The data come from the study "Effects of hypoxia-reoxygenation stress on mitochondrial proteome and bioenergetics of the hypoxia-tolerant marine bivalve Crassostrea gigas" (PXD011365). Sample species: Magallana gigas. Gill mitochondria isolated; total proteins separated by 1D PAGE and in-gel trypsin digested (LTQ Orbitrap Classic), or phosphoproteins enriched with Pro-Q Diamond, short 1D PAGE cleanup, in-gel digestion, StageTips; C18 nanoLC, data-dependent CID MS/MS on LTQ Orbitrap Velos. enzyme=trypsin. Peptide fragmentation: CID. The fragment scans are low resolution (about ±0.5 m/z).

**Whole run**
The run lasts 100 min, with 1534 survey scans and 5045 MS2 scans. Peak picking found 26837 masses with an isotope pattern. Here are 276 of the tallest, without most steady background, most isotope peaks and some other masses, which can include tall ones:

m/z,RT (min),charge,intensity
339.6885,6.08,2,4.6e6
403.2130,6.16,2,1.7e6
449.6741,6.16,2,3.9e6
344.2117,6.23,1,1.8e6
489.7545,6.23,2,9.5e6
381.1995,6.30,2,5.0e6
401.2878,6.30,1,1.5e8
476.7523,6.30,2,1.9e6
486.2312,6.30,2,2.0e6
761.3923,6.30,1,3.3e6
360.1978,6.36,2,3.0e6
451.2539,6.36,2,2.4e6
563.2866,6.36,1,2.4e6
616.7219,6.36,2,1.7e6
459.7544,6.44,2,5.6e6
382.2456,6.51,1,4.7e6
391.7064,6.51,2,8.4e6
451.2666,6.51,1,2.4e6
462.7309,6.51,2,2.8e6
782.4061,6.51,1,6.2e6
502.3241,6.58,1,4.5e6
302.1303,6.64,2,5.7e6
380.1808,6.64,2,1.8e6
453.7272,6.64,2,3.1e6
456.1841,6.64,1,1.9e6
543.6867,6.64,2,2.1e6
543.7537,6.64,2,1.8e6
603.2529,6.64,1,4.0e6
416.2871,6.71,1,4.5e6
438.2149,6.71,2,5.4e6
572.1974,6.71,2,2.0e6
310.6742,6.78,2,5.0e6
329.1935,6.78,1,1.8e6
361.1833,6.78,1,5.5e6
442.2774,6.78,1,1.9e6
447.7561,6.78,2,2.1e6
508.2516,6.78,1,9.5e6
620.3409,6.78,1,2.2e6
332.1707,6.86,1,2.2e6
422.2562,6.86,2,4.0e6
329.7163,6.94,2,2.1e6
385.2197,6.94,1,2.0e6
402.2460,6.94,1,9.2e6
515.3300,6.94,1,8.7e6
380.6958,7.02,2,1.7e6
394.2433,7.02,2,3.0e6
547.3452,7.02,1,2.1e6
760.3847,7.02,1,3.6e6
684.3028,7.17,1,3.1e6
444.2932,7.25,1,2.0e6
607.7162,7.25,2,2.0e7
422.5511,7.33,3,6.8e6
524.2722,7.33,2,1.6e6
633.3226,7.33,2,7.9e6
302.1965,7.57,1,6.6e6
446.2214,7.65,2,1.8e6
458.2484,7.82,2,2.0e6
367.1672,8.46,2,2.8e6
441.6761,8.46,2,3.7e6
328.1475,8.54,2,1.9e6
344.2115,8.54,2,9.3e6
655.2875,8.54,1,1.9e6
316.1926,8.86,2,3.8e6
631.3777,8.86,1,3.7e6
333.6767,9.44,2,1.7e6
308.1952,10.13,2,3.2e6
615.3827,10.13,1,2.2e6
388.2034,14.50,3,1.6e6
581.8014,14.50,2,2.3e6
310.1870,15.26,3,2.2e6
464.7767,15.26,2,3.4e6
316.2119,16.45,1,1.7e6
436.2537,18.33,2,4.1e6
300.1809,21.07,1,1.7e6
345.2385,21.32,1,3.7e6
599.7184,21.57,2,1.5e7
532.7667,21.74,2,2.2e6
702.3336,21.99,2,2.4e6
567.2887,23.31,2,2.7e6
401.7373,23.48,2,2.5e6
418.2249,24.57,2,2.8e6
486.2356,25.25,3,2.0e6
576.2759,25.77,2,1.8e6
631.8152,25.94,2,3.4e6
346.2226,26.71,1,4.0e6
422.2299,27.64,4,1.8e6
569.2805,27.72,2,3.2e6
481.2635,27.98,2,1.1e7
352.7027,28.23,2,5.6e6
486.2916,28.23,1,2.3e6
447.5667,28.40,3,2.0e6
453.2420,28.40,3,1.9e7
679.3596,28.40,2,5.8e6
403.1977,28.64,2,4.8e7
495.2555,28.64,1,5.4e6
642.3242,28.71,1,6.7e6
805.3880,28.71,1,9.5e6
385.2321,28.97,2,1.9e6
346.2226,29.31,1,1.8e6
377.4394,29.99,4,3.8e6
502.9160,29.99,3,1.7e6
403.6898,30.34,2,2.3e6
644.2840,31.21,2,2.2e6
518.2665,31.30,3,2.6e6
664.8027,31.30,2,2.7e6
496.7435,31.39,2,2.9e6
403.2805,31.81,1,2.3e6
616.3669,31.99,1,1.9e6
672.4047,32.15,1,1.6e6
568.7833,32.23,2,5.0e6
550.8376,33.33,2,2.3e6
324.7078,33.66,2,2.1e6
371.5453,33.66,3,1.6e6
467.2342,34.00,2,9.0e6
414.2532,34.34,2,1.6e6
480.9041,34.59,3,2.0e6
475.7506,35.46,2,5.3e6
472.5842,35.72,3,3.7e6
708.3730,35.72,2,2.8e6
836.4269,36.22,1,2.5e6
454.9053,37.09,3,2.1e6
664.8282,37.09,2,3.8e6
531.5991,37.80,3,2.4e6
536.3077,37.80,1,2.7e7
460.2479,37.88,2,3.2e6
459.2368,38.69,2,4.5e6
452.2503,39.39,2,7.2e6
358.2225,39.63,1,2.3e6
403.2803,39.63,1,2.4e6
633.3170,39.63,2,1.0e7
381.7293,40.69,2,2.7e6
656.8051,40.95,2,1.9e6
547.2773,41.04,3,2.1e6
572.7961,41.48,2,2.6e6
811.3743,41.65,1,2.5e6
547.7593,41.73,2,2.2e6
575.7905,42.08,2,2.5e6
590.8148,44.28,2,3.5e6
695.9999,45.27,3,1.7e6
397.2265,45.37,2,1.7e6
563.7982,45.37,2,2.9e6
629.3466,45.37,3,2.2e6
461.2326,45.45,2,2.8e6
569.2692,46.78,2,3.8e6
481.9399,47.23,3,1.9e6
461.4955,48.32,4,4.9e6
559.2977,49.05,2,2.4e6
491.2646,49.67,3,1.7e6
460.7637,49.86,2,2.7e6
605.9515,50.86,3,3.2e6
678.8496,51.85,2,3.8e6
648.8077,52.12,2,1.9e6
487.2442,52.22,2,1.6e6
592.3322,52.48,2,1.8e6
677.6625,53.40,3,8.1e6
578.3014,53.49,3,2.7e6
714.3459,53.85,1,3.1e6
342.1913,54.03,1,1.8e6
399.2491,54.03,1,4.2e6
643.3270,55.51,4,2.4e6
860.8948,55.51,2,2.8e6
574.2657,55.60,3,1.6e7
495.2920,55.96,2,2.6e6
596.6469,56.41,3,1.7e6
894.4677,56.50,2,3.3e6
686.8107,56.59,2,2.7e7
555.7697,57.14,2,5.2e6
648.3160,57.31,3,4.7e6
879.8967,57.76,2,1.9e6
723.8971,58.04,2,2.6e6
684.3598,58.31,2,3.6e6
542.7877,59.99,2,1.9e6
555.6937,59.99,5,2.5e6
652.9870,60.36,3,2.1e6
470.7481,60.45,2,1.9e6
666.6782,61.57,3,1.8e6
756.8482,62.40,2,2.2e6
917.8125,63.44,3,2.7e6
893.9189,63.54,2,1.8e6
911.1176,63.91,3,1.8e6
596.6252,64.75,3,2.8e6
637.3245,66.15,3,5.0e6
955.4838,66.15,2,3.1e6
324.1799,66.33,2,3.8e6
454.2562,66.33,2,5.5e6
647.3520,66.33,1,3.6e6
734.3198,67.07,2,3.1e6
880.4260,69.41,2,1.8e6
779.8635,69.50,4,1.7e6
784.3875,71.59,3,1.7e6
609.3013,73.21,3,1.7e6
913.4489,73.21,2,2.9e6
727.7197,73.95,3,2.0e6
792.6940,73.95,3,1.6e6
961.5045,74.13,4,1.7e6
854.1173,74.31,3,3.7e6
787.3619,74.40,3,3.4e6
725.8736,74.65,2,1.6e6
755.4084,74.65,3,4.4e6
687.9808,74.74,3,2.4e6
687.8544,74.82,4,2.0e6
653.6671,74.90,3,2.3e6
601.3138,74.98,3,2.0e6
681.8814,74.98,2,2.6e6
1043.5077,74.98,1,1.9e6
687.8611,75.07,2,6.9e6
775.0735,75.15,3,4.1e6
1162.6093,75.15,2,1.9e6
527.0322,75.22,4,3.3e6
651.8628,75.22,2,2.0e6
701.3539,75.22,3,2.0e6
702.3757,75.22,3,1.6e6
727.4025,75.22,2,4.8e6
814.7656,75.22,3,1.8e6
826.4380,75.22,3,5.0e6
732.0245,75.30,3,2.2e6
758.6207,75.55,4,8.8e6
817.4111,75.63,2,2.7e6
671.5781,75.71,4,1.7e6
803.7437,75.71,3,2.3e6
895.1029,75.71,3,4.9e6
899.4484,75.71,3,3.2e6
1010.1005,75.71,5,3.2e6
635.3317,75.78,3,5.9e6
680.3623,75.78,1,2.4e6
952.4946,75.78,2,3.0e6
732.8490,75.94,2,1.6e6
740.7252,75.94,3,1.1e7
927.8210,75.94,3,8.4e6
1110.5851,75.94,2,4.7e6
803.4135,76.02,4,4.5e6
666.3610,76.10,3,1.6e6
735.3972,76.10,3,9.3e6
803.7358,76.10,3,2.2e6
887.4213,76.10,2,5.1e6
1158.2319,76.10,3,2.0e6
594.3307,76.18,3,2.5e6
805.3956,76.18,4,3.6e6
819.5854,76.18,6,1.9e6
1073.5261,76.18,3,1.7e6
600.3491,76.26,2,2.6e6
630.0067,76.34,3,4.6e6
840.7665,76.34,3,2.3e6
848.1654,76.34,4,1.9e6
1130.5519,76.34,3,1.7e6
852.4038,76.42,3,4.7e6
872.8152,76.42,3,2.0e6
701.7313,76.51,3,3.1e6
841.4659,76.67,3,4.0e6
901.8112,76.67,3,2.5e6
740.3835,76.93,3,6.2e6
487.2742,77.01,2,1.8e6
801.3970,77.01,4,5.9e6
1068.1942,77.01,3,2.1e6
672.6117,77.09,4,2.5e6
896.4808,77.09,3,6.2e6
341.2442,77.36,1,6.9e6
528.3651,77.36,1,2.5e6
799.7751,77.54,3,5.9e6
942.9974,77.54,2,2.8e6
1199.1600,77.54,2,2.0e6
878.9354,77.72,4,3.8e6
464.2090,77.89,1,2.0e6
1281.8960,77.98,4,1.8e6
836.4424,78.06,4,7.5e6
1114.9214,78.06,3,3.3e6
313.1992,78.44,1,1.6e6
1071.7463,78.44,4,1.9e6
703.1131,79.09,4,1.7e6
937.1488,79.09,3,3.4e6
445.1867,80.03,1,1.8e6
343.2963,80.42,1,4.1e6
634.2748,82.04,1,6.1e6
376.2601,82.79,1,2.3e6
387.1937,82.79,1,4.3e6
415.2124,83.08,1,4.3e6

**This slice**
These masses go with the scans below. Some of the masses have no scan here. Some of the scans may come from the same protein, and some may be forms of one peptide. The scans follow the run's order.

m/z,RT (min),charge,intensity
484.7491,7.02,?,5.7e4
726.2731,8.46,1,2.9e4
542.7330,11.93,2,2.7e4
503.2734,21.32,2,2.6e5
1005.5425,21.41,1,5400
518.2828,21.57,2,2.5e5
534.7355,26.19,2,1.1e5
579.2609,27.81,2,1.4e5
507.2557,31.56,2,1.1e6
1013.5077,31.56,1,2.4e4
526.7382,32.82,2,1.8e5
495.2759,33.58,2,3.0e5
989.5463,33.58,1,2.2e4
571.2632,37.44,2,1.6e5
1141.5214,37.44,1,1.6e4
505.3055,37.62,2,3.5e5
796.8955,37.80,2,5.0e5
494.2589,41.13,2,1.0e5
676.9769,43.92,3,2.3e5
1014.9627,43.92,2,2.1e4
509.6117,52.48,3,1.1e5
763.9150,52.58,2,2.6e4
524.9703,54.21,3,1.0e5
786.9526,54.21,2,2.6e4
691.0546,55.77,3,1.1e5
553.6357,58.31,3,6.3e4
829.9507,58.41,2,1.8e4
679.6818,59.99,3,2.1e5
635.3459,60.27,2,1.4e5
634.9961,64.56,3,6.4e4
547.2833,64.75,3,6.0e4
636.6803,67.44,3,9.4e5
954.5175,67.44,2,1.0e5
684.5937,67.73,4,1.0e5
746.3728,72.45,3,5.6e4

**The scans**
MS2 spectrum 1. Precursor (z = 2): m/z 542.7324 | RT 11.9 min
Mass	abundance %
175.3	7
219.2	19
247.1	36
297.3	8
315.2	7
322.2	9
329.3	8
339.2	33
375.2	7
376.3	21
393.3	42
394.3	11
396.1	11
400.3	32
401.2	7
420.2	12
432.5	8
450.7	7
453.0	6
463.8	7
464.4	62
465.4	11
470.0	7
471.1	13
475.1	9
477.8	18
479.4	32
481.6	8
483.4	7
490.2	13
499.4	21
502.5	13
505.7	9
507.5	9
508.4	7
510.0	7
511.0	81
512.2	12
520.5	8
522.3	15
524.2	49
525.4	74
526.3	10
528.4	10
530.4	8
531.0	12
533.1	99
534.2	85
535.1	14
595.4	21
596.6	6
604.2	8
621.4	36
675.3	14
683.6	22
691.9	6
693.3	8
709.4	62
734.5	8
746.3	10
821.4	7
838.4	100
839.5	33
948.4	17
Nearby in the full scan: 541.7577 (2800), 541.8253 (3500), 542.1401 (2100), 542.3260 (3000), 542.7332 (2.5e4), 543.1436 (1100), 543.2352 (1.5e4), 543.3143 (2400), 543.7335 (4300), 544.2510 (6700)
First choice: M[Oxidation]VENMAAM[Oxidation]R
Assignment confidence: almost certain, 99%
Lower-ranked matches: none
Fragment ions: 175.3 [y(1)], 219.2 [a(2)], 247.1 [b(2)], 322.2 [y(2)], 375.2 [y(3)-18], 376.3 [b(3)], 393.3 [y(3)], 394.3 [y(3) M+1], 464.4 [y(4)], 465.4 [y(4) M+1], 490.2 [b(4)], 595.4 [y(5)], 596.6 [y(5) M+1], 604.2 [b(5)-17], 621.4 [b(5)], 675.3 [b(6)-17], 709.4 [y(6)], 746.3 [b(7)-17], 821.4 [y(7)-17], 838.4 [y(7)], 839.5 [y(7) M+1]

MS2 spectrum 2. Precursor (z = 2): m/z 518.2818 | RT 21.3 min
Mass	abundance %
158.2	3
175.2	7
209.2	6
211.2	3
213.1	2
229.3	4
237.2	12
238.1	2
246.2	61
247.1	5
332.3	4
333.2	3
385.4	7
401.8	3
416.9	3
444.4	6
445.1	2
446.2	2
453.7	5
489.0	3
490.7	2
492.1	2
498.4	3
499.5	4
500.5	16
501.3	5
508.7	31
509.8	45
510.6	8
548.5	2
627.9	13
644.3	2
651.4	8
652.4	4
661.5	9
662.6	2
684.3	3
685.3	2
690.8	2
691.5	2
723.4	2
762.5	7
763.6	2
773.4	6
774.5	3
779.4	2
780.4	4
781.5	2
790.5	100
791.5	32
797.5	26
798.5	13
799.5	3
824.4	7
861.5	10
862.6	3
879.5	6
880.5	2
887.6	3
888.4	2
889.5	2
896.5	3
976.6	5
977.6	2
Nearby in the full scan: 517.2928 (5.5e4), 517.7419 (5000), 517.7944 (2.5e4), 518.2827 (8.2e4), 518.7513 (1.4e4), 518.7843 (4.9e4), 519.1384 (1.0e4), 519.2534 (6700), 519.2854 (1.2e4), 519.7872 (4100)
First choice: RVEYIEAR
Assignment confidence: almost certain, 99%
Lower-ranked matches: none
Fragment ions: 158.2 [y(1)-17], 175.2 [y(1)], 246.2 [y(2)], 385.4 [b(3)], 548.5 [b(4)], 651.4 [y(5)], 652.4 [y(5) M+1], 661.5 [b(5)], 662.6 [b(5) M+1], 773.4 [b(6)-17], 774.5 [b(6)-17 M+1], 780.4 [y(6)], 781.5 [y(6) M+1], 790.5 [b(6)], 791.5 [b(6) M+1], 861.5 [b(7)], 879.5 [y(7)], 880.5 [y(7) M+1]

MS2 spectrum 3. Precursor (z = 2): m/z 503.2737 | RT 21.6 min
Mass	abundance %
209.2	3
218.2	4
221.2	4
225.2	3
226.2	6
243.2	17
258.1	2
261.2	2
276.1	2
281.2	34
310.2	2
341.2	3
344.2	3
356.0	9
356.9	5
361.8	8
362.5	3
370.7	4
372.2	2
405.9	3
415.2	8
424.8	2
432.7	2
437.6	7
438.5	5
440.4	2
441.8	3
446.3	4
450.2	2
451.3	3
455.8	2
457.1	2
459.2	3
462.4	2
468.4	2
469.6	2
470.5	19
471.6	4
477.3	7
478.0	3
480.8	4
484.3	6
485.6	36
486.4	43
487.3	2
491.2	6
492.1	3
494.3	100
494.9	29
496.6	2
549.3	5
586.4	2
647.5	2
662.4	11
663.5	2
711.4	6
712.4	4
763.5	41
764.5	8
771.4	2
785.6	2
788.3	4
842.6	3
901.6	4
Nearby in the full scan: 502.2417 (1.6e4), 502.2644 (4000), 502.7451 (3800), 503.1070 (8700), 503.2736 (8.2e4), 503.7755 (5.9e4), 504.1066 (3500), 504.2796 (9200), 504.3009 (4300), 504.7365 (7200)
First choice: NQTIM[Oxidation]AIAK
Assignment confidence: highly likely, 95%
Lower-ranked matches: none
Fragment ions: 218.2 [y(2)], 226.2 [b(2)-17], 243.2 [b(2)], 344.2 [b(3)], 494.3 [precursor-18^2], 549.3 [y(5)], 662.4 [y(6)], 663.5 [y(6) M+1], 763.5 [y(7)], 764.5 [y(7) M+1], 771.4 [b(7)-17]

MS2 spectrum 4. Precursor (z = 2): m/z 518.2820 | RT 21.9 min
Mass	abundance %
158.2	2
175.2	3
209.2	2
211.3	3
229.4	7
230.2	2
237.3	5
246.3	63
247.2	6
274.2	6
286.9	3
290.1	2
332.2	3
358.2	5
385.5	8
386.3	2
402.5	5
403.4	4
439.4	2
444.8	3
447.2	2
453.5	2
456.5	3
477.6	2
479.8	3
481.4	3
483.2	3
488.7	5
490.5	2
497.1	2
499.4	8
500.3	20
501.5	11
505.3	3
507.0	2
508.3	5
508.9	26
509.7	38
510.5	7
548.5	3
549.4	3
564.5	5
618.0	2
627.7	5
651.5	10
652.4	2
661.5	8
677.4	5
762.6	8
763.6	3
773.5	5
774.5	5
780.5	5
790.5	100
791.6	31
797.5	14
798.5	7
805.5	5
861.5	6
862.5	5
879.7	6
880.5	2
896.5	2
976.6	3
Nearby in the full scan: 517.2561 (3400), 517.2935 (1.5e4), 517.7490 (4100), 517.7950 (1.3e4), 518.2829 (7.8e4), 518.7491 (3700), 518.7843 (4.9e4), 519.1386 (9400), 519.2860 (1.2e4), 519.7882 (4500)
The same precursor as scan 2. Shared peaks include scan 2's b(4), b(5), b(6), y(1), y(2), y(5), y(6) and y(7).
First choice: RVEYIEAR
Assignment confidence: almost certain, 99%
Lower-ranked matches: none
Fragment ions: 158.2 [y(1)-17], 175.2 [y(1)], 246.3 [y(2)], 385.5 [b(3)], 386.3 [b(3) M+1], 509.7 [precursor-18^2], 548.5 [b(4)], 651.5 [y(5)], 652.4 [y(5) M+1], 661.5 [b(5)], 773.5 [b(6)-17], 780.5 [y(6)], 790.5 [b(6)], 791.6 [b(6) M+1], 879.7 [y(7)], 880.5 [y(7) M+1]

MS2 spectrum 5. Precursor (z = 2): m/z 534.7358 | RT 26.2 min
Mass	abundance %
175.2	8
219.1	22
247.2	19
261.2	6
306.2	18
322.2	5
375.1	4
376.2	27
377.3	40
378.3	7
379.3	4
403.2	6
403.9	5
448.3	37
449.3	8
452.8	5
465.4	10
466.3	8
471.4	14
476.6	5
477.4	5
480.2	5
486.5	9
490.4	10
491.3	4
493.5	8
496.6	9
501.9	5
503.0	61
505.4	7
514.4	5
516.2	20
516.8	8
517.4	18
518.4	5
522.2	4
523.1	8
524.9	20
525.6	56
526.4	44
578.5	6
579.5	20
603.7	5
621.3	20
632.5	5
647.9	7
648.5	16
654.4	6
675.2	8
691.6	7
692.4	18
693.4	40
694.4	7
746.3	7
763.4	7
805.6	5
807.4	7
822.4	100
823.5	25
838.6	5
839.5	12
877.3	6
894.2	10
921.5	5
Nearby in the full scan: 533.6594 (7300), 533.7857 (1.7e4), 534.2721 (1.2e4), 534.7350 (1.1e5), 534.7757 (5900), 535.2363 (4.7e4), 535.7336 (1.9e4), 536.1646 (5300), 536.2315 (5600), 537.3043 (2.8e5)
Relative to scan 1, this peptide measures about 15.99 Da lighter. Shared peaks include scan 1's b(2), b(3), b(4), b(5) and y(1). Moved by the same mass: scan 1's y(2) to 306.2, y(3) to 377.3, y(4) to 448.3, y(5) to 579.5, y(6) to 693.4.
First choice: M[Oxidation]VENMAAMR
Assignment confidence: almost certain, 99%
Lower-ranked matches: none
Fragment ions: 175.2 [y(1)], 219.1 [a(2)], 247.2 [b(2)], 306.2 [y(2)], 376.2 [b(3)], 377.3 [y(3)], 378.3 [y(3) M+1], 448.3 [y(4)], 449.3 [y(4) M+1], 490.4 [b(4)], 491.3 [b(4) M+1], 525.6 [precursor-18^2], 579.5 [y(5)], 621.3 [b(5)], 675.2 [b(6)-17], 692.4 [b(6)], 693.4 [y(6)], 694.4 [y(6) M+1], 746.3 [b(7)-17], 763.4 [b(7)], 822.4 [y(7)], 823.5 [y(7) M+1], 921.5 [y(8)]

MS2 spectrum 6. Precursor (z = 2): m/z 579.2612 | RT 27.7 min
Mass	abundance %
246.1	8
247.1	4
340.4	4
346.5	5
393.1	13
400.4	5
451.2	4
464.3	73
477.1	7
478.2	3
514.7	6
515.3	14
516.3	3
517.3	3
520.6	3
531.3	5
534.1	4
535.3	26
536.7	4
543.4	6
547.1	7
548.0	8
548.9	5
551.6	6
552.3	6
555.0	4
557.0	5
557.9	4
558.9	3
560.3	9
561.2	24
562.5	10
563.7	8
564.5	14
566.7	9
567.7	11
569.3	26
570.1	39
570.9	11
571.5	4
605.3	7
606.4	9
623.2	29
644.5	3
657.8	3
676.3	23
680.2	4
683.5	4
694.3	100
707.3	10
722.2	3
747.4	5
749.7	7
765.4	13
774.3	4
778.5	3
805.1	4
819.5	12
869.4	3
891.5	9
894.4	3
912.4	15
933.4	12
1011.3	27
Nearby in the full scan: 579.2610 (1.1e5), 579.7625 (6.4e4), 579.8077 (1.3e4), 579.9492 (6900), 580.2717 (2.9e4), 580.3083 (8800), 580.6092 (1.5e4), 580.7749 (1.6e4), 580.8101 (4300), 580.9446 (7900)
First choice: YESATAAAM[Oxidation]VQ
Assignment confidence: almost certain, 99%
Lower-ranked matches: none
Fragment ions: 246.1 [y(2)], 393.1 [y(3)], 451.2 [b(4)], 464.3 [y(4)], 534.1 [b(5)-18], 535.3 [y(5)], 552.3 [b(5)], 570.1 [precursor-18^2], 605.3 [b(6)-18], 606.4 [y(6)], 623.2 [b(6)], 676.3 [b(7)-18], 694.3 [b(7)], 707.3 [y(7)], 747.4 [b(8)-18], 765.4 [b(8)], 778.5 [y(8)], 894.4 [b(9)-18], 912.4 [b(9)], 1011.3 [b(10)]

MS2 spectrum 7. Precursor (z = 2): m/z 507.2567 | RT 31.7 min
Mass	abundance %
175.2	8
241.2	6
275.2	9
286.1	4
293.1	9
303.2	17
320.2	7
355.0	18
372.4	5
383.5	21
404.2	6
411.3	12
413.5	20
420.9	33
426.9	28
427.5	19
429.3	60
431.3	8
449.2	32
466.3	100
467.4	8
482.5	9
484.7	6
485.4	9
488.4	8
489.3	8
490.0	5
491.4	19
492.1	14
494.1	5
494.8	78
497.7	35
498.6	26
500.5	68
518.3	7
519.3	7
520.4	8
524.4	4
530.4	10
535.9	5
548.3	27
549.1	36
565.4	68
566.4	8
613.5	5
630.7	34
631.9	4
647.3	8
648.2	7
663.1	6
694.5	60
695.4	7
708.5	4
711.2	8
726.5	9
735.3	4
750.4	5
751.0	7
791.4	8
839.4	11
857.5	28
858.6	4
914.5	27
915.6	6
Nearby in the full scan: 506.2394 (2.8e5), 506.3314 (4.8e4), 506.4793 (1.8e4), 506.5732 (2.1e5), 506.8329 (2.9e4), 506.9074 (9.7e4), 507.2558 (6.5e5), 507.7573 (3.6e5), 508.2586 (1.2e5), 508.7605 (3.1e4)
First choice: VGYEVYQR
Assignment confidence: almost certain, 99%
Lower-ranked matches: none
Fragment ions: 175.2 [y(1)], 286.1 [y(2)-17], 303.2 [y(2)], 320.2 [b(3)], 429.3 [y(6)^2], 431.3 [b(4)-18], 449.2 [b(4)], 466.3 [y(3)], 467.4 [y(3) M+1], 520.4 [a(5)], 530.4 [b(5)-18], 548.3 [b(5)], 565.4 [y(4)], 566.4 [y(4) M+1], 694.5 [y(5)], 695.4 [y(5) M+1], 839.4 [b(7)], 857.5 [y(6)], 858.6 [y(6) M+1], 914.5 [y(7)], 915.6 [y(7) M+1]

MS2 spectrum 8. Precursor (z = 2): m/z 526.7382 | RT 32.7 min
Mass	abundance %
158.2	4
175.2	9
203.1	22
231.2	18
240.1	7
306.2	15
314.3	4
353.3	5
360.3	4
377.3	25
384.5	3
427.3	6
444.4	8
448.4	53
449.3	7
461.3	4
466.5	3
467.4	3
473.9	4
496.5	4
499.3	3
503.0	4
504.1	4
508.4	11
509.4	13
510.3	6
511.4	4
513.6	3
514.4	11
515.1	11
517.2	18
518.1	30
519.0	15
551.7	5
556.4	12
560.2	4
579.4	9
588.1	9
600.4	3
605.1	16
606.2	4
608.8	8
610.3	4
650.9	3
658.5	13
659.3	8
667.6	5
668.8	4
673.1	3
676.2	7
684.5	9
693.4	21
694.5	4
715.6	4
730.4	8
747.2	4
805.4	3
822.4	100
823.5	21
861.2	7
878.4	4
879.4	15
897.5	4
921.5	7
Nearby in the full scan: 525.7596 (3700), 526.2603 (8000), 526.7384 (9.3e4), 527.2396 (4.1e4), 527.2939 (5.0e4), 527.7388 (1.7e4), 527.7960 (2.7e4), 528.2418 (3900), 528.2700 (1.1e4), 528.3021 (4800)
Against scan 5, this peptide measures about 16.00 Da lighter. Shared peaks include scan 5's y(1), y(2), y(3), y(4), y(5), y(6), y(7) and y(8). Moved by the same mass: that scan's b(2) to 231.2.
First choice: MVENMAAMR
Assignment confidence: almost certain, 99%
Lower-ranked matches: none
Fragment ions: 158.2 [y(1)-17], 175.2 [y(1)], 203.1 [a(2)], 231.2 [b(2)], 306.2 [y(2)], 377.3 [y(3)], 448.4 [y(4)], 449.3 [y(4) M+1], 461.3 [y(8)^2], 518.1 [precursor-18^2], 579.4 [y(5)], 693.4 [y(6)], 694.5 [y(6) M+1], 730.4 [b(7)-17], 805.4 [y(7)-17], 822.4 [y(7)], 823.5 [y(7) M+1], 878.4 [b(8)], 921.5 [y(8)]

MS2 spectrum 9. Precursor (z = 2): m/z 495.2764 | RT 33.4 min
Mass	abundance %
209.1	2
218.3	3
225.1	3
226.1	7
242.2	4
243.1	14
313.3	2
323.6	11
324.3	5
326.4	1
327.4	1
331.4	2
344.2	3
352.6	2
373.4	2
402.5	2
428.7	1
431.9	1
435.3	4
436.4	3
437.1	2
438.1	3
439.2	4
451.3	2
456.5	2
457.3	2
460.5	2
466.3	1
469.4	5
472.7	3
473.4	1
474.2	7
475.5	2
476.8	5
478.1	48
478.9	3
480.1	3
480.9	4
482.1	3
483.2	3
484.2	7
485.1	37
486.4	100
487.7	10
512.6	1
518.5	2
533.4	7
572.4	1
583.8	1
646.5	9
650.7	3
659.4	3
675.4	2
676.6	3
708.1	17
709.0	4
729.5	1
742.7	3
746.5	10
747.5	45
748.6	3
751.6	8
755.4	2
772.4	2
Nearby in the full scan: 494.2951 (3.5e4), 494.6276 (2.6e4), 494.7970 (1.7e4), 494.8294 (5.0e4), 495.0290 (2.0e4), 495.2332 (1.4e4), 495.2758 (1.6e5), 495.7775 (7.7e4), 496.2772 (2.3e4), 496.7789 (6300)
Compared with scan 3, the neutral mass is about 15.99 Da lighter. Recurring here: scan 3's b(2), b(3) and y(2). Moved by the same mass: that scan's y(5) to 533.4, y(6) to 646.5, y(7) to 747.5.
First choice: NQTIMAIAK
Assignment confidence: almost certain, 99%
Lower-ranked matches: none
Fragment ions: 218.3 [y(2)], 225.1 [b(2)-18], 226.1 [b(2)-17], 243.1 [b(2)], 313.3 [y(3)-18], 323.6 [y(6)^2], 344.2 [b(3)], 439.2 [b(4)-18], 486.4 [precursor-18^2], 533.4 [y(5)], 646.5 [y(6)], 659.4 [b(6)], 747.5 [y(7)], 748.6 [y(7) M+1]

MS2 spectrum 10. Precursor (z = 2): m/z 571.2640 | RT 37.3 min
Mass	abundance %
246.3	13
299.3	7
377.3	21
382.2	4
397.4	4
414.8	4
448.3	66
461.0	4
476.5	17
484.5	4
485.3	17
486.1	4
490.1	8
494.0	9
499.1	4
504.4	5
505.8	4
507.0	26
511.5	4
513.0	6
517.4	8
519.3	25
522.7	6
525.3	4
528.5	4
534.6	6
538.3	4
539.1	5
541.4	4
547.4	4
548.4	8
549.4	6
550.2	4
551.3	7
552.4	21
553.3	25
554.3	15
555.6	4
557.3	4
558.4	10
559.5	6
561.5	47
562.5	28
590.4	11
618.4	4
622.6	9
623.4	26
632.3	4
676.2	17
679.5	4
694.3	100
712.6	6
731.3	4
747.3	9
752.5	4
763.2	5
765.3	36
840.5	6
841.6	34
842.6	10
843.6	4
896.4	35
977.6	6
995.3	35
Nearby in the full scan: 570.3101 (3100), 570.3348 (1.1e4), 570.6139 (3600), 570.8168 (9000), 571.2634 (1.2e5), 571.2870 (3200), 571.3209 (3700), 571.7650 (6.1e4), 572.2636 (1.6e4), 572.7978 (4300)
Relative to scan 6, the neutral mass is about 15.99 Da lighter. Shared peaks include that scan's b(5), b(6), b(7), b(8) and y(2). Shifted by that mass: scan 6's b(9) to 896.4, b(10) to 995.3, y(3) to 377.3, y(4) to 448.3, y(5) to 519.3.
First choice: YESATAAAMVQ
Assignment confidence: almost certain, 99%
Lower-ranked matches: none
Fragment ions: 246.3 [y(2)], 377.3 [y(3)], 448.3 [y(4)], 519.3 [y(5)], 552.4 [b(5)], 590.4 [y(6)], 623.4 [b(6)], 676.2 [b(7)-18], 694.3 [b(7)], 747.3 [b(8)-18], 765.3 [b(8)], 896.4 [b(9)], 995.3 [b(10)]

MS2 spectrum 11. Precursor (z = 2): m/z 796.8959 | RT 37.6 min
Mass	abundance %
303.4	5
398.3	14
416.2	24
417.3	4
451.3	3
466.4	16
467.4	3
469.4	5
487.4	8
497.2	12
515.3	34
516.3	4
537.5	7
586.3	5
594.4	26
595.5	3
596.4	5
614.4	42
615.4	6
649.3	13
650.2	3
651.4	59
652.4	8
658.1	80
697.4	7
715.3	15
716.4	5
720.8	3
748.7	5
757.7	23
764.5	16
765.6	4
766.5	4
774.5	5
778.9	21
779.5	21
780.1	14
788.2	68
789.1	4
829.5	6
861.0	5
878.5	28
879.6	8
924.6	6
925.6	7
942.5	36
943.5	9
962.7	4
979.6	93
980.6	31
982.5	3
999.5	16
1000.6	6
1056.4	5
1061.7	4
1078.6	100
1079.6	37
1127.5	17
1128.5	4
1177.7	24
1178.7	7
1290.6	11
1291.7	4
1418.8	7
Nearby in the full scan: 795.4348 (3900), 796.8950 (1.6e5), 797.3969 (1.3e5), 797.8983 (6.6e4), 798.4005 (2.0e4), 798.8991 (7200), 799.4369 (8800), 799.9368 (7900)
First choice: DLEEGNGNPHQVKR
Assignment confidence: about even, 40%
Lower-ranked matches: none
Fragment ions: 303.4 [y(2)], 469.4 [b(4)-18], 487.4 [b(4)], 649.3 [y(5)-18], 650.2 [y(5)-18 M+1], 658.1 [b(6)], 697.4 [b(7)-18], 715.3 [b(7)], 716.4 [b(7) M+1], 764.5 [y(6)], 765.6 [y(6) M+1], 788.2 [precursor-18^2], 829.5 [b(8)], 878.5 [y(7)], 879.6 [y(7) M+1], 1290.6 [b(12)], 1291.7 [b(12) M+1], 1418.8 [b(13)]

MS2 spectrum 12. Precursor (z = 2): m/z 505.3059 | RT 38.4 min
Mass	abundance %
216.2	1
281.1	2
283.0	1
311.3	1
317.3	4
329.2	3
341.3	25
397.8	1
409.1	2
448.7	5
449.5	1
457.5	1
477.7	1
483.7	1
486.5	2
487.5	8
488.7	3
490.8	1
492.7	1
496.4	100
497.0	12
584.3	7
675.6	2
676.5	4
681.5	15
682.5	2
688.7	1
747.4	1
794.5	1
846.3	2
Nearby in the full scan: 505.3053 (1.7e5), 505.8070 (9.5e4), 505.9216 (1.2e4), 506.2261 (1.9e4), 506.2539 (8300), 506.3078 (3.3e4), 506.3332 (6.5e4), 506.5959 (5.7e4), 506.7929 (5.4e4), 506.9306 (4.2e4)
First choice: QSLPPGLAVK
Assignment confidence: highly likely, 90%
Lower-ranked matches: none
Fragment ions: 317.3 [y(3)], 329.2 [b(3)], 341.3 [y(7)^2], 409.1 [b(4)-17], 487.5 [y(5)], 488.7 [y(5) M+1], 496.4 [precursor-18^2], 584.3 [y(6)], 676.5 [b(7)-17], 681.5 [y(7)], 682.5 [y(7) M+1]

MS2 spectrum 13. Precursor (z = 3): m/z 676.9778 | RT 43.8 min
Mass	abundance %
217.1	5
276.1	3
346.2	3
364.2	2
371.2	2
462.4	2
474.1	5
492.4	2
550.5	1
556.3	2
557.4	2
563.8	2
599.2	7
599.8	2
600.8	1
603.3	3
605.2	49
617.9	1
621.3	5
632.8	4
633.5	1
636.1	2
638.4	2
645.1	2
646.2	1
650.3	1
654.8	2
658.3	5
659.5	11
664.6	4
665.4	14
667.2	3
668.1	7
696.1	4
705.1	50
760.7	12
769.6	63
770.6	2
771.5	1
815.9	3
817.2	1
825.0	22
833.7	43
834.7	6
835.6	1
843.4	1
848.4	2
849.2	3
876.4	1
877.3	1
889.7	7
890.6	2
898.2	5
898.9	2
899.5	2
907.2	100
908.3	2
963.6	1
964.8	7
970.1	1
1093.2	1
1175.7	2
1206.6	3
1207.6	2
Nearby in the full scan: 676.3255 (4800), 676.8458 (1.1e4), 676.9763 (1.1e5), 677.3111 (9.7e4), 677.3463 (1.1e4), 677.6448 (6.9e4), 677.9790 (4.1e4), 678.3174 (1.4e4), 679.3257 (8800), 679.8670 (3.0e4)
First choice: TDFQEGSSETLYNSVHSK
Assignment confidence: almost certain, 99%
Lower-ranked matches: none
Fragment ions: 346.2 [b(3)-18], 603.3 [b(5)-18], 605.2 [y(16)^3], 621.3 [b(5)], 632.8 [y(11)^2], 705.1 [y(13)^2], 760.7 [y(14)-18^2], 769.6 [y(14)^2], 833.7 [y(15)^2], 907.2 [y(16)^2]

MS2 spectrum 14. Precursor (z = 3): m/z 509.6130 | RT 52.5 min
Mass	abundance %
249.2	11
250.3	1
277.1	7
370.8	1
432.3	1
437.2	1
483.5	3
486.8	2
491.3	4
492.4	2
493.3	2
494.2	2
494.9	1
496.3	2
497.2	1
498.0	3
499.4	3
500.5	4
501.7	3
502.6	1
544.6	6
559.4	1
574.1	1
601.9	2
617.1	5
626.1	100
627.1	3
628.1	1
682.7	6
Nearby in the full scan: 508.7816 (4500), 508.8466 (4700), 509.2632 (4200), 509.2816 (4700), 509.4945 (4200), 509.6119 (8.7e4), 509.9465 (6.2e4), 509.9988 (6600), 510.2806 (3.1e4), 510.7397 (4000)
First choice: YLYTLVINDREK
Assignment confidence: almost certain, 99%
Lower-ranked matches: none
Fragment ions: 249.2 [a(2)], 277.1 [b(2)], 544.6 [y(9)^2], 626.1 [y(10)^2]

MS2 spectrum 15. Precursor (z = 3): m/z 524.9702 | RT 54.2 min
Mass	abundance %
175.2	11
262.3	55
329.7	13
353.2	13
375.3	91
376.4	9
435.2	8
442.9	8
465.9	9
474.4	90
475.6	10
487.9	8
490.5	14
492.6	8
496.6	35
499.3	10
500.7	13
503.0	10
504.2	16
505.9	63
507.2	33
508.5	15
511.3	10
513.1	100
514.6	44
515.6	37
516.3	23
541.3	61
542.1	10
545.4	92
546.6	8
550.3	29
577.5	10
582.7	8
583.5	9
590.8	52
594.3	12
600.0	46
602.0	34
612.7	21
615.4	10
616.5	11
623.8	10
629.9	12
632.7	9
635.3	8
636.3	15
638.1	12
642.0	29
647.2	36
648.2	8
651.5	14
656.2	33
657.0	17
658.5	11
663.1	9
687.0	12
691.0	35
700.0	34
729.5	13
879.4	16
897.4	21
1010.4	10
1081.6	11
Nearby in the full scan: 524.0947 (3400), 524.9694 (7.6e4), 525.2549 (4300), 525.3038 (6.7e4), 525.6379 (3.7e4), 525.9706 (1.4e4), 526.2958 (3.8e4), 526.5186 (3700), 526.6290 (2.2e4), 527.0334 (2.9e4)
First choice: EAAVLKDTSLAVLSR
Assignment confidence: almost certain, 99%
Lower-ranked matches: none
Fragment ions: 175.2 [y(1)], 262.3 [y(2)], 353.2 [b(4)-18], 375.3 [y(3)], 376.4 [y(3) M+1], 474.4 [y(4)], 475.6 [y(4) M+1], 505.9 [b(10)-18^2], 514.6 [b(10)^2], 545.4 [y(5)], 546.6 [y(5) M+1], 550.3 [b(11)^2], 600.0 [b(12)^2], 602.0 [y(11)^2], 651.5 [y(12)^2], 656.2 [b(13)^2], 658.5 [y(6)], 687.0 [y(13)^2], 691.0 [b(14)-18^2], 700.0 [b(14)^2], 1081.6 [b(11)-18]

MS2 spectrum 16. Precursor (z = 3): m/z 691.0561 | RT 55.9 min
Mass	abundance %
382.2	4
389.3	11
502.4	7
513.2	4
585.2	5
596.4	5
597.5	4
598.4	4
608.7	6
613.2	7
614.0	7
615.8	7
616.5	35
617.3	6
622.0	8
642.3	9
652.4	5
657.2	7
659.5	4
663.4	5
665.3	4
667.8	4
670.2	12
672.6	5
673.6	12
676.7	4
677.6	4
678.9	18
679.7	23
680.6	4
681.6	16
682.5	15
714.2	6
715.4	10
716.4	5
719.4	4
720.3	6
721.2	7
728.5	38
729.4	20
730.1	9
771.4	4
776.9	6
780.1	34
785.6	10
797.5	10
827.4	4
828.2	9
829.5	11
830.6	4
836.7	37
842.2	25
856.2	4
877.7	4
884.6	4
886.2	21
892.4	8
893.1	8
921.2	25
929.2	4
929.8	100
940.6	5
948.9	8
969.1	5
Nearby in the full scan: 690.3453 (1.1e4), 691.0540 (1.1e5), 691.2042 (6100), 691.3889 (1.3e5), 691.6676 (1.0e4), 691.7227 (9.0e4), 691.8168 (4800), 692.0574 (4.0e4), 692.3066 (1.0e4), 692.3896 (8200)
First choice: NVSVITGSKDLQNVNITLR
Assignment confidence: almost certain, 99%
Lower-ranked matches: none
Fragment ions: 389.3 [y(3)], 502.4 [y(4)], 513.2 [b(5)], 596.4 [b(6)-18], 616.5 [y(5)], 678.9 [b(13)^2], 715.4 [y(6)], 716.4 [y(6) M+1], 728.5 [b(14)^2], 780.1 [y(14)^2], 785.6 [b(15)^2], 829.5 [y(7)], 830.6 [y(7) M+1], 836.7 [y(15)^2], 842.2 [b(16)^2], 886.2 [y(16)^2], 892.4 [b(17)^2], 929.8 [y(17)^2]

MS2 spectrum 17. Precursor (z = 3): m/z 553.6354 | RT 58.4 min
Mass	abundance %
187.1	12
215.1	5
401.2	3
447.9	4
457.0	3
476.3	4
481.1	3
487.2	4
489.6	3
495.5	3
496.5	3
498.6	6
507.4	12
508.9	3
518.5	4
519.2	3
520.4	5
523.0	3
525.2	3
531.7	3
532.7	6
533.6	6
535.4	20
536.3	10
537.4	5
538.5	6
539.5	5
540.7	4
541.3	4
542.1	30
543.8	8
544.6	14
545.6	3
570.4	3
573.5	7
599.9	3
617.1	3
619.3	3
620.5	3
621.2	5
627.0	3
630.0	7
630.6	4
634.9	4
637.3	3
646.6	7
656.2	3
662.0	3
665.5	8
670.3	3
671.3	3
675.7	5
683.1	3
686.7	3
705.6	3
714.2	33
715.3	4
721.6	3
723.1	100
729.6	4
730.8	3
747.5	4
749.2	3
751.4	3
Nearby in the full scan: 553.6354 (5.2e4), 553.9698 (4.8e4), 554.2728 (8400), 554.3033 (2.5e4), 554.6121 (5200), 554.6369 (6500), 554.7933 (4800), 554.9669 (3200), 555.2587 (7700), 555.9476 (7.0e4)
First choice: DVDALRNQTIMAIAK
Assignment confidence: almost certain, 99%
Lower-ranked matches: none
Fragment ions: 187.1 [a(2)], 401.2 [b(4)], 507.4 [b(9)^2], 533.6 [y(5)], 646.6 [y(6)], 714.2 [y(13)-18^2], 723.1 [y(13)^2]

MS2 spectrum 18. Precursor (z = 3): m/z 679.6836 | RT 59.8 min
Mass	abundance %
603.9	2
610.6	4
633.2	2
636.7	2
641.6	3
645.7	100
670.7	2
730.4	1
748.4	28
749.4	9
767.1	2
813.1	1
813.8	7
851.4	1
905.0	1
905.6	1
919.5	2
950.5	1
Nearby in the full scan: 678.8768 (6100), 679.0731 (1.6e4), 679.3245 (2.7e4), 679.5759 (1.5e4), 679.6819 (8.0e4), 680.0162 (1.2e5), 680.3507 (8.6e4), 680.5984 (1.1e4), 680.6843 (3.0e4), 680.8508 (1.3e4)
First choice: not identified

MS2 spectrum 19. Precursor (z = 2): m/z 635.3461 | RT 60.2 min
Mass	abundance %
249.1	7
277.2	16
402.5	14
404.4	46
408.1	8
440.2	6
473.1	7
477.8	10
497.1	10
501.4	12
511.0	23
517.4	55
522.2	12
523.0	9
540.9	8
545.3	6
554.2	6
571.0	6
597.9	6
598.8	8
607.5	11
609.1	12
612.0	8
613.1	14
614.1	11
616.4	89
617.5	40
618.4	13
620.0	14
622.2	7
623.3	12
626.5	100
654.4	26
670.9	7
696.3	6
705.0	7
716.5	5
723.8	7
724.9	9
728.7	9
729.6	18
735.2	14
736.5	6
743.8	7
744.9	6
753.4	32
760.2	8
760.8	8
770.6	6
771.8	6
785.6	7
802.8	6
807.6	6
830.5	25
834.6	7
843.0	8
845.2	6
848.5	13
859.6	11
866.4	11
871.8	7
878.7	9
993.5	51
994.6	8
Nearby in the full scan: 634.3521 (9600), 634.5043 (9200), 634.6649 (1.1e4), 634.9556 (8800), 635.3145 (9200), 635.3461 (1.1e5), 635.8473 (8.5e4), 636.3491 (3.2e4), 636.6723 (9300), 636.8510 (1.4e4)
First choice: YLYTLVINDR
Assignment confidence: almost certain, 99%
Lower-ranked matches: none
Fragment ions: 249.1 [a(2)], 277.2 [b(2)], 404.4 [y(3)], 440.2 [b(3)], 517.4 [y(4)], 616.4 [y(5)], 617.5 [y(5) M+1], 626.5 [precursor-18^2], 654.4 [b(5)], 729.6 [y(6)], 753.4 [b(6)], 830.5 [y(7)], 848.5 [b(7)-18], 866.4 [b(7)], 993.5 [y(8)], 994.6 [y(8) M+1]

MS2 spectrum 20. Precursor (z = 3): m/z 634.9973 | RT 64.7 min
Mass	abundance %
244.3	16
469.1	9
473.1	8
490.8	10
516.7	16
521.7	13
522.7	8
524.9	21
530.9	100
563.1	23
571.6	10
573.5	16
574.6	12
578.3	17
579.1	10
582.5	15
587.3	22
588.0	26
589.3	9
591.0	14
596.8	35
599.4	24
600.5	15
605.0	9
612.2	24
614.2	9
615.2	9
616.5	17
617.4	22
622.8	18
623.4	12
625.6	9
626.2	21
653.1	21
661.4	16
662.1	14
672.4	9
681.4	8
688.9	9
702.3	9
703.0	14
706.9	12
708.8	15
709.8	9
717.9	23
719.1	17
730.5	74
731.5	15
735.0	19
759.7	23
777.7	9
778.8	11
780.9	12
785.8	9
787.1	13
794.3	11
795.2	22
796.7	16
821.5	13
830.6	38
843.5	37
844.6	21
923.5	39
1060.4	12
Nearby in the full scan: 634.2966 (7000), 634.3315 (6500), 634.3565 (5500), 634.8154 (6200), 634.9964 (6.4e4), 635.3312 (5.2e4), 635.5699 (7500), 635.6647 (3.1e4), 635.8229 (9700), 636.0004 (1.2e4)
First choice: DTDHLVIEHIMVNAAPK
Assignment confidence: almost certain, 99%
Lower-ranked matches: none
Fragment ions: 244.3 [y(2)], 469.1 [b(4)], 490.8 [y(9)^2], 530.9 [b(9)^2], 582.5 [b(5) or y(6)-17], 587.3 [b(10)^2], 596.8 [y(16)^3], 599.4 [y(6)], 612.2 [y(11)^2], 661.4 [y(12)^2], 681.4 [b(6)], 702.3 [b(12)^2], 717.9 [y(13)^2], 730.5 [y(7)], 731.5 [y(7) M+1], 759.7 [b(13)^2], 795.2 [b(14)^2], 830.6 [b(15)^2], 843.5 [y(8)], 844.6 [y(8) M+1], 923.5 [b(8)], 1060.4 [b(9)]

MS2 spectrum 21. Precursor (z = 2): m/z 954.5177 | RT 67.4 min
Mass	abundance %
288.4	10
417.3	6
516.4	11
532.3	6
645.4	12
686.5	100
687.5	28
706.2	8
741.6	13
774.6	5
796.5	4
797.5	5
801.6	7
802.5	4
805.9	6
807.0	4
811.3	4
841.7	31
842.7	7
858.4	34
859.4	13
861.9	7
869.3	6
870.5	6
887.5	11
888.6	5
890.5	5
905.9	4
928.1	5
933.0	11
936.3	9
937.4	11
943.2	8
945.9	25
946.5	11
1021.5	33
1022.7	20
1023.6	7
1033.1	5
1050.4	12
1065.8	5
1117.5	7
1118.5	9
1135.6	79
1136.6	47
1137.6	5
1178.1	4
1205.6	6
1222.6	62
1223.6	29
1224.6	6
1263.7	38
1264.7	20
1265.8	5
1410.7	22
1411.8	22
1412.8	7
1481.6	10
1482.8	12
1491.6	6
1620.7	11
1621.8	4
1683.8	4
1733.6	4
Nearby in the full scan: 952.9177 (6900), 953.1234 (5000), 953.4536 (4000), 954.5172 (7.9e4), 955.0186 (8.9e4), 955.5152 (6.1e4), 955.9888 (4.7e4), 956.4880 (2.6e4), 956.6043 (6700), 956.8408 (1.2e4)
First choice: LIAEAFKNYGDGIVELR
Assignment confidence: almost certain, 99%
Lower-ranked matches: none
Fragment ions: 288.4 [y(2)], 417.3 [y(3)], 516.4 [y(4)], 645.4 [b(6)], 686.5 [y(6)], 687.5 [y(6) M+1], 741.6 [y(13)^2], 801.6 [y(7)], 802.5 [y(7) M+1], 805.9 [y(14)^2], 841.7 [y(15)^2], 858.4 [y(8)], 859.4 [y(8) M+1], 870.5 [b(8)-17], 887.5 [b(8)], 888.6 [b(8) M+1], 1021.5 [y(9)], 1022.7 [y(9) M+1], 1050.4 [b(9)], 1117.5 [y(10)-18], 1118.5 [y(10)-17], 1135.6 [y(10)], 1136.6 [y(10) M+1], 1205.6 [b(11)-17], 1222.6 [b(11)], 1223.6 [b(11) M+1], 1263.7 [y(11)], 1264.7 [y(11) M+1], 1410.7 [y(12)], 1411.8 [y(12) M+1]

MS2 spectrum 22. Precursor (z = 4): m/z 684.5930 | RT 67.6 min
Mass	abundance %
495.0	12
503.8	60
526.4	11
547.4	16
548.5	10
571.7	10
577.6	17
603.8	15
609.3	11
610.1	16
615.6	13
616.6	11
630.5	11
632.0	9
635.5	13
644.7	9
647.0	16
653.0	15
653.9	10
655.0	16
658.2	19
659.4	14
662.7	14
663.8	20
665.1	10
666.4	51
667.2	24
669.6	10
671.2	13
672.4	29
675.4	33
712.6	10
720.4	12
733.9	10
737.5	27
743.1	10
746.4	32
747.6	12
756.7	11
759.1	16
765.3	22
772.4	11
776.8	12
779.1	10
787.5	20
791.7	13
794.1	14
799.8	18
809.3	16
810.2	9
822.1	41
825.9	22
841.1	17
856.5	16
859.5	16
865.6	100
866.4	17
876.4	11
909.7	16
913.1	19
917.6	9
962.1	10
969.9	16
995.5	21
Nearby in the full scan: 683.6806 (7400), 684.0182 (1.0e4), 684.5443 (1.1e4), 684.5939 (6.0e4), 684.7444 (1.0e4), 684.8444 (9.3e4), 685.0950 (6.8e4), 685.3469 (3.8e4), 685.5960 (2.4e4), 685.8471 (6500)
First choice: IEDPSQHYHVPLLLSPYGYSTYR
Assignment confidence: highly likely, 90%
Lower-ranked matches: none
Fragment ions: 503.8 [y(8)^2], 526.4 [y(4)], 746.4 [y(6)], 765.3 [y(13)^2 or b(13)^2], 822.1 [b(14)^2], 865.6 [b(15)^2], 995.5 [b(17)^2]

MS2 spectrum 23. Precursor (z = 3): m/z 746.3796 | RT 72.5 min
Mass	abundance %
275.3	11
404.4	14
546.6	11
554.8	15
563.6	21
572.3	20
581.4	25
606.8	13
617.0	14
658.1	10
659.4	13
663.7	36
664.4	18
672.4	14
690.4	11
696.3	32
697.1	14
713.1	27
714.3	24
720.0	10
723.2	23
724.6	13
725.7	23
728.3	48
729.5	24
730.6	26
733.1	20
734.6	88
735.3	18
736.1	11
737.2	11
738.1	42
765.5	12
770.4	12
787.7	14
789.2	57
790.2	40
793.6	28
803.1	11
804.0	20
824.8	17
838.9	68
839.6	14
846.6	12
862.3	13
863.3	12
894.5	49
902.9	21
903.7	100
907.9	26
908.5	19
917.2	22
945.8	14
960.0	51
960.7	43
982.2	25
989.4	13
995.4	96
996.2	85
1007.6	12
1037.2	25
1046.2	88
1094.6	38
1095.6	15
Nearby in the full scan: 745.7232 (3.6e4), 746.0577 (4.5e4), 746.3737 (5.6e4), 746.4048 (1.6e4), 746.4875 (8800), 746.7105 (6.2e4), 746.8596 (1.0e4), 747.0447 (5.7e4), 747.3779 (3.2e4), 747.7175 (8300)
First choice: QMDKNLDGQLSLTEFIEGAK
Assignment confidence: almost certain, 99%
Lower-ranked matches: none
Fragment ions: 275.3 [y(3)], 404.4 [y(4)], 572.3 [b(10)^2], 664.4 [y(6)], 672.4 [b(12)^2], 723.2 [b(13)^2], 730.6 [b(6)], 787.7 [b(14)^2], 793.6 [y(7)], 894.5 [y(8)], 982.2 [b(17)^2], 1007.6 [y(9)], 1037.2 [b(19)-18^2], 1046.2 [b(19)^2], 1094.6 [y(10)], 1095.6 [y(10) M+1]

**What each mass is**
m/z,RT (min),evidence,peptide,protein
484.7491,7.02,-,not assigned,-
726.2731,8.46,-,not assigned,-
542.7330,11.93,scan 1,M[Oxidation]VENMAAM[Oxidation]R,Uncharacterized protein (A0A8W8HVA5)
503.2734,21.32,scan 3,NQTIM[Oxidation]AIAK,Uncharacterized protein (A0A8W8HVA5)
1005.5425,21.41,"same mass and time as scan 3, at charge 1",NQTIM[Oxidation]AIAK,Uncharacterized protein (A0A8W8HVA5)
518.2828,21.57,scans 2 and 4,RVEYIEAR,Protein BRICK1 (A0A8W8LYT6)
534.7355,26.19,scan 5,M[Oxidation]VENMAAMR,Uncharacterized protein (A0A8W8HVA5)
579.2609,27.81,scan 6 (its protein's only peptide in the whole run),YESATAAAM[Oxidation]VQ,Small ribosomal subunit protein uS15 (A0A8W8N791) (rests on one peptide)
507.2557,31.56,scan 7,VGYEVYQR,Uncharacterized protein (A0A8W8HVA5)
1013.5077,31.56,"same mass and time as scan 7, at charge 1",VGYEVYQR,Uncharacterized protein (A0A8W8HVA5)
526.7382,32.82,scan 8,MVENMAAMR,Uncharacterized protein (A0A8W8HVA5)
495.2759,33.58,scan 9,NQTIMAIAK,Uncharacterized protein (A0A8W8HVA5)
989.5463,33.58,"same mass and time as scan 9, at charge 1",NQTIMAIAK,Uncharacterized protein (A0A8W8HVA5)
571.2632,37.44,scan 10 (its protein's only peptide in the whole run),YESATAAAMVQ,Small ribosomal subunit protein uS15 (A0A8W8N791) (rests on one peptide)
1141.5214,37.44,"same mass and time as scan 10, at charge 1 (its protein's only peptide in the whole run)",YESATAAAMVQ,Small ribosomal subunit protein uS15 (A0A8W8N791) (rests on one peptide)
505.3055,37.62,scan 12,QSLPPGLAVK,Large ribosomal subunit protein eL38 (K1PRL4)
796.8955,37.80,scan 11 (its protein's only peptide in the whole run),DLEEGNGNPHQVKR (only a guess),"Spermatogenesis-and oogenesis-specific basic helix-loop-helix-containing protein 2 (K1QEG9), if the peptide is right (rests on one peptide)"
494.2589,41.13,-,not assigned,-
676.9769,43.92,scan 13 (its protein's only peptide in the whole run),TDFQEGSSETLYNSVHSK,"Persulfide dioxygenase ETHE1, mitochondrial (A0A8W8LCP1) (rests on one peptide)"
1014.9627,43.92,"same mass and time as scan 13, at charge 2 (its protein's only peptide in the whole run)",TDFQEGSSETLYNSVHSK,"Persulfide dioxygenase ETHE1, mitochondrial (A0A8W8LCP1) (rests on one peptide)"
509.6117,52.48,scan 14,YLYTLVINDREK,Large ribosomal subunit protein eL38 (K1PRL4)
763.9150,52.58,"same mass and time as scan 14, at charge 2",YLYTLVINDREK,Large ribosomal subunit protein eL38 (K1PRL4)
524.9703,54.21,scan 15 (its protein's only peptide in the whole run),EAAVLKDTSLAVLSR,Death domain-containing protein (K1QVQ1) (rests on one peptide)
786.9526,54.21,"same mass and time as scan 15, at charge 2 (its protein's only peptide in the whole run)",EAAVLKDTSLAVLSR,Death domain-containing protein (K1QVQ1) (rests on one peptide)
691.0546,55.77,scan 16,NVSVITGSKDLQNVNITLR,Prohibitin (A0A8W8L3N4)
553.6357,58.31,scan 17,DVDALRNQTIMAIAK,Uncharacterized protein (A0A8W8HVA5)
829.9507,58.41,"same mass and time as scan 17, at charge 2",DVDALRNQTIMAIAK,Uncharacterized protein (A0A8W8HVA5)
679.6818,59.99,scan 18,not assigned,-
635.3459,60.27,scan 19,YLYTLVINDR,Large ribosomal subunit protein eL38 (K1PRL4)
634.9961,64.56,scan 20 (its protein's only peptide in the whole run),DTDHLVIEHIMVNAAPK,Large ribosomal subunit protein uL22 (A0A8W8HPW6) (rests on one peptide)
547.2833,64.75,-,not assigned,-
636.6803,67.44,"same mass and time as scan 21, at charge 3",LIAEAFKNYGDGIVELR,Prohibitin (A0A8W8L3N4)
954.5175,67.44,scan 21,LIAEAFKNYGDGIVELR,Prohibitin (A0A8W8L3N4)
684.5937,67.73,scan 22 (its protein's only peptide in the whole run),IEDPSQHYHVPLLLSPYGYSTYR,5-hydroxyisourate hydrolase (A0A8W8L4B7) (rests on one peptide)
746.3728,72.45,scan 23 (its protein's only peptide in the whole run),QMDKNLDGQLSLTEFIEGAK,CAP-Gly domain-containing linker protein 3 (K1PC32) (rests on one peptide)

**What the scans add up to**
- Scans 1, 3, 5, 7, 8, 9 and 17: 4 peptides of Uncharacterized protein (A0A8W8HVA5, Magallana gigas). These scans cover residues 31-47 and 53-67 of its 98 residues.
- Scans 12, 14 and 19: 3 peptides of Large ribosomal subunit protein eL38 (CGI_10003923, K1PRL4, Magallana gigas). These scans cover residues 41-52 and 58-67 of its 70 residues.
- Scans 16 and 21: 2 peptides of Prohibitin (A0A8W8L3N4, Magallana gigas). These scans cover residues 74-92 and 222-238 of its 271 residues.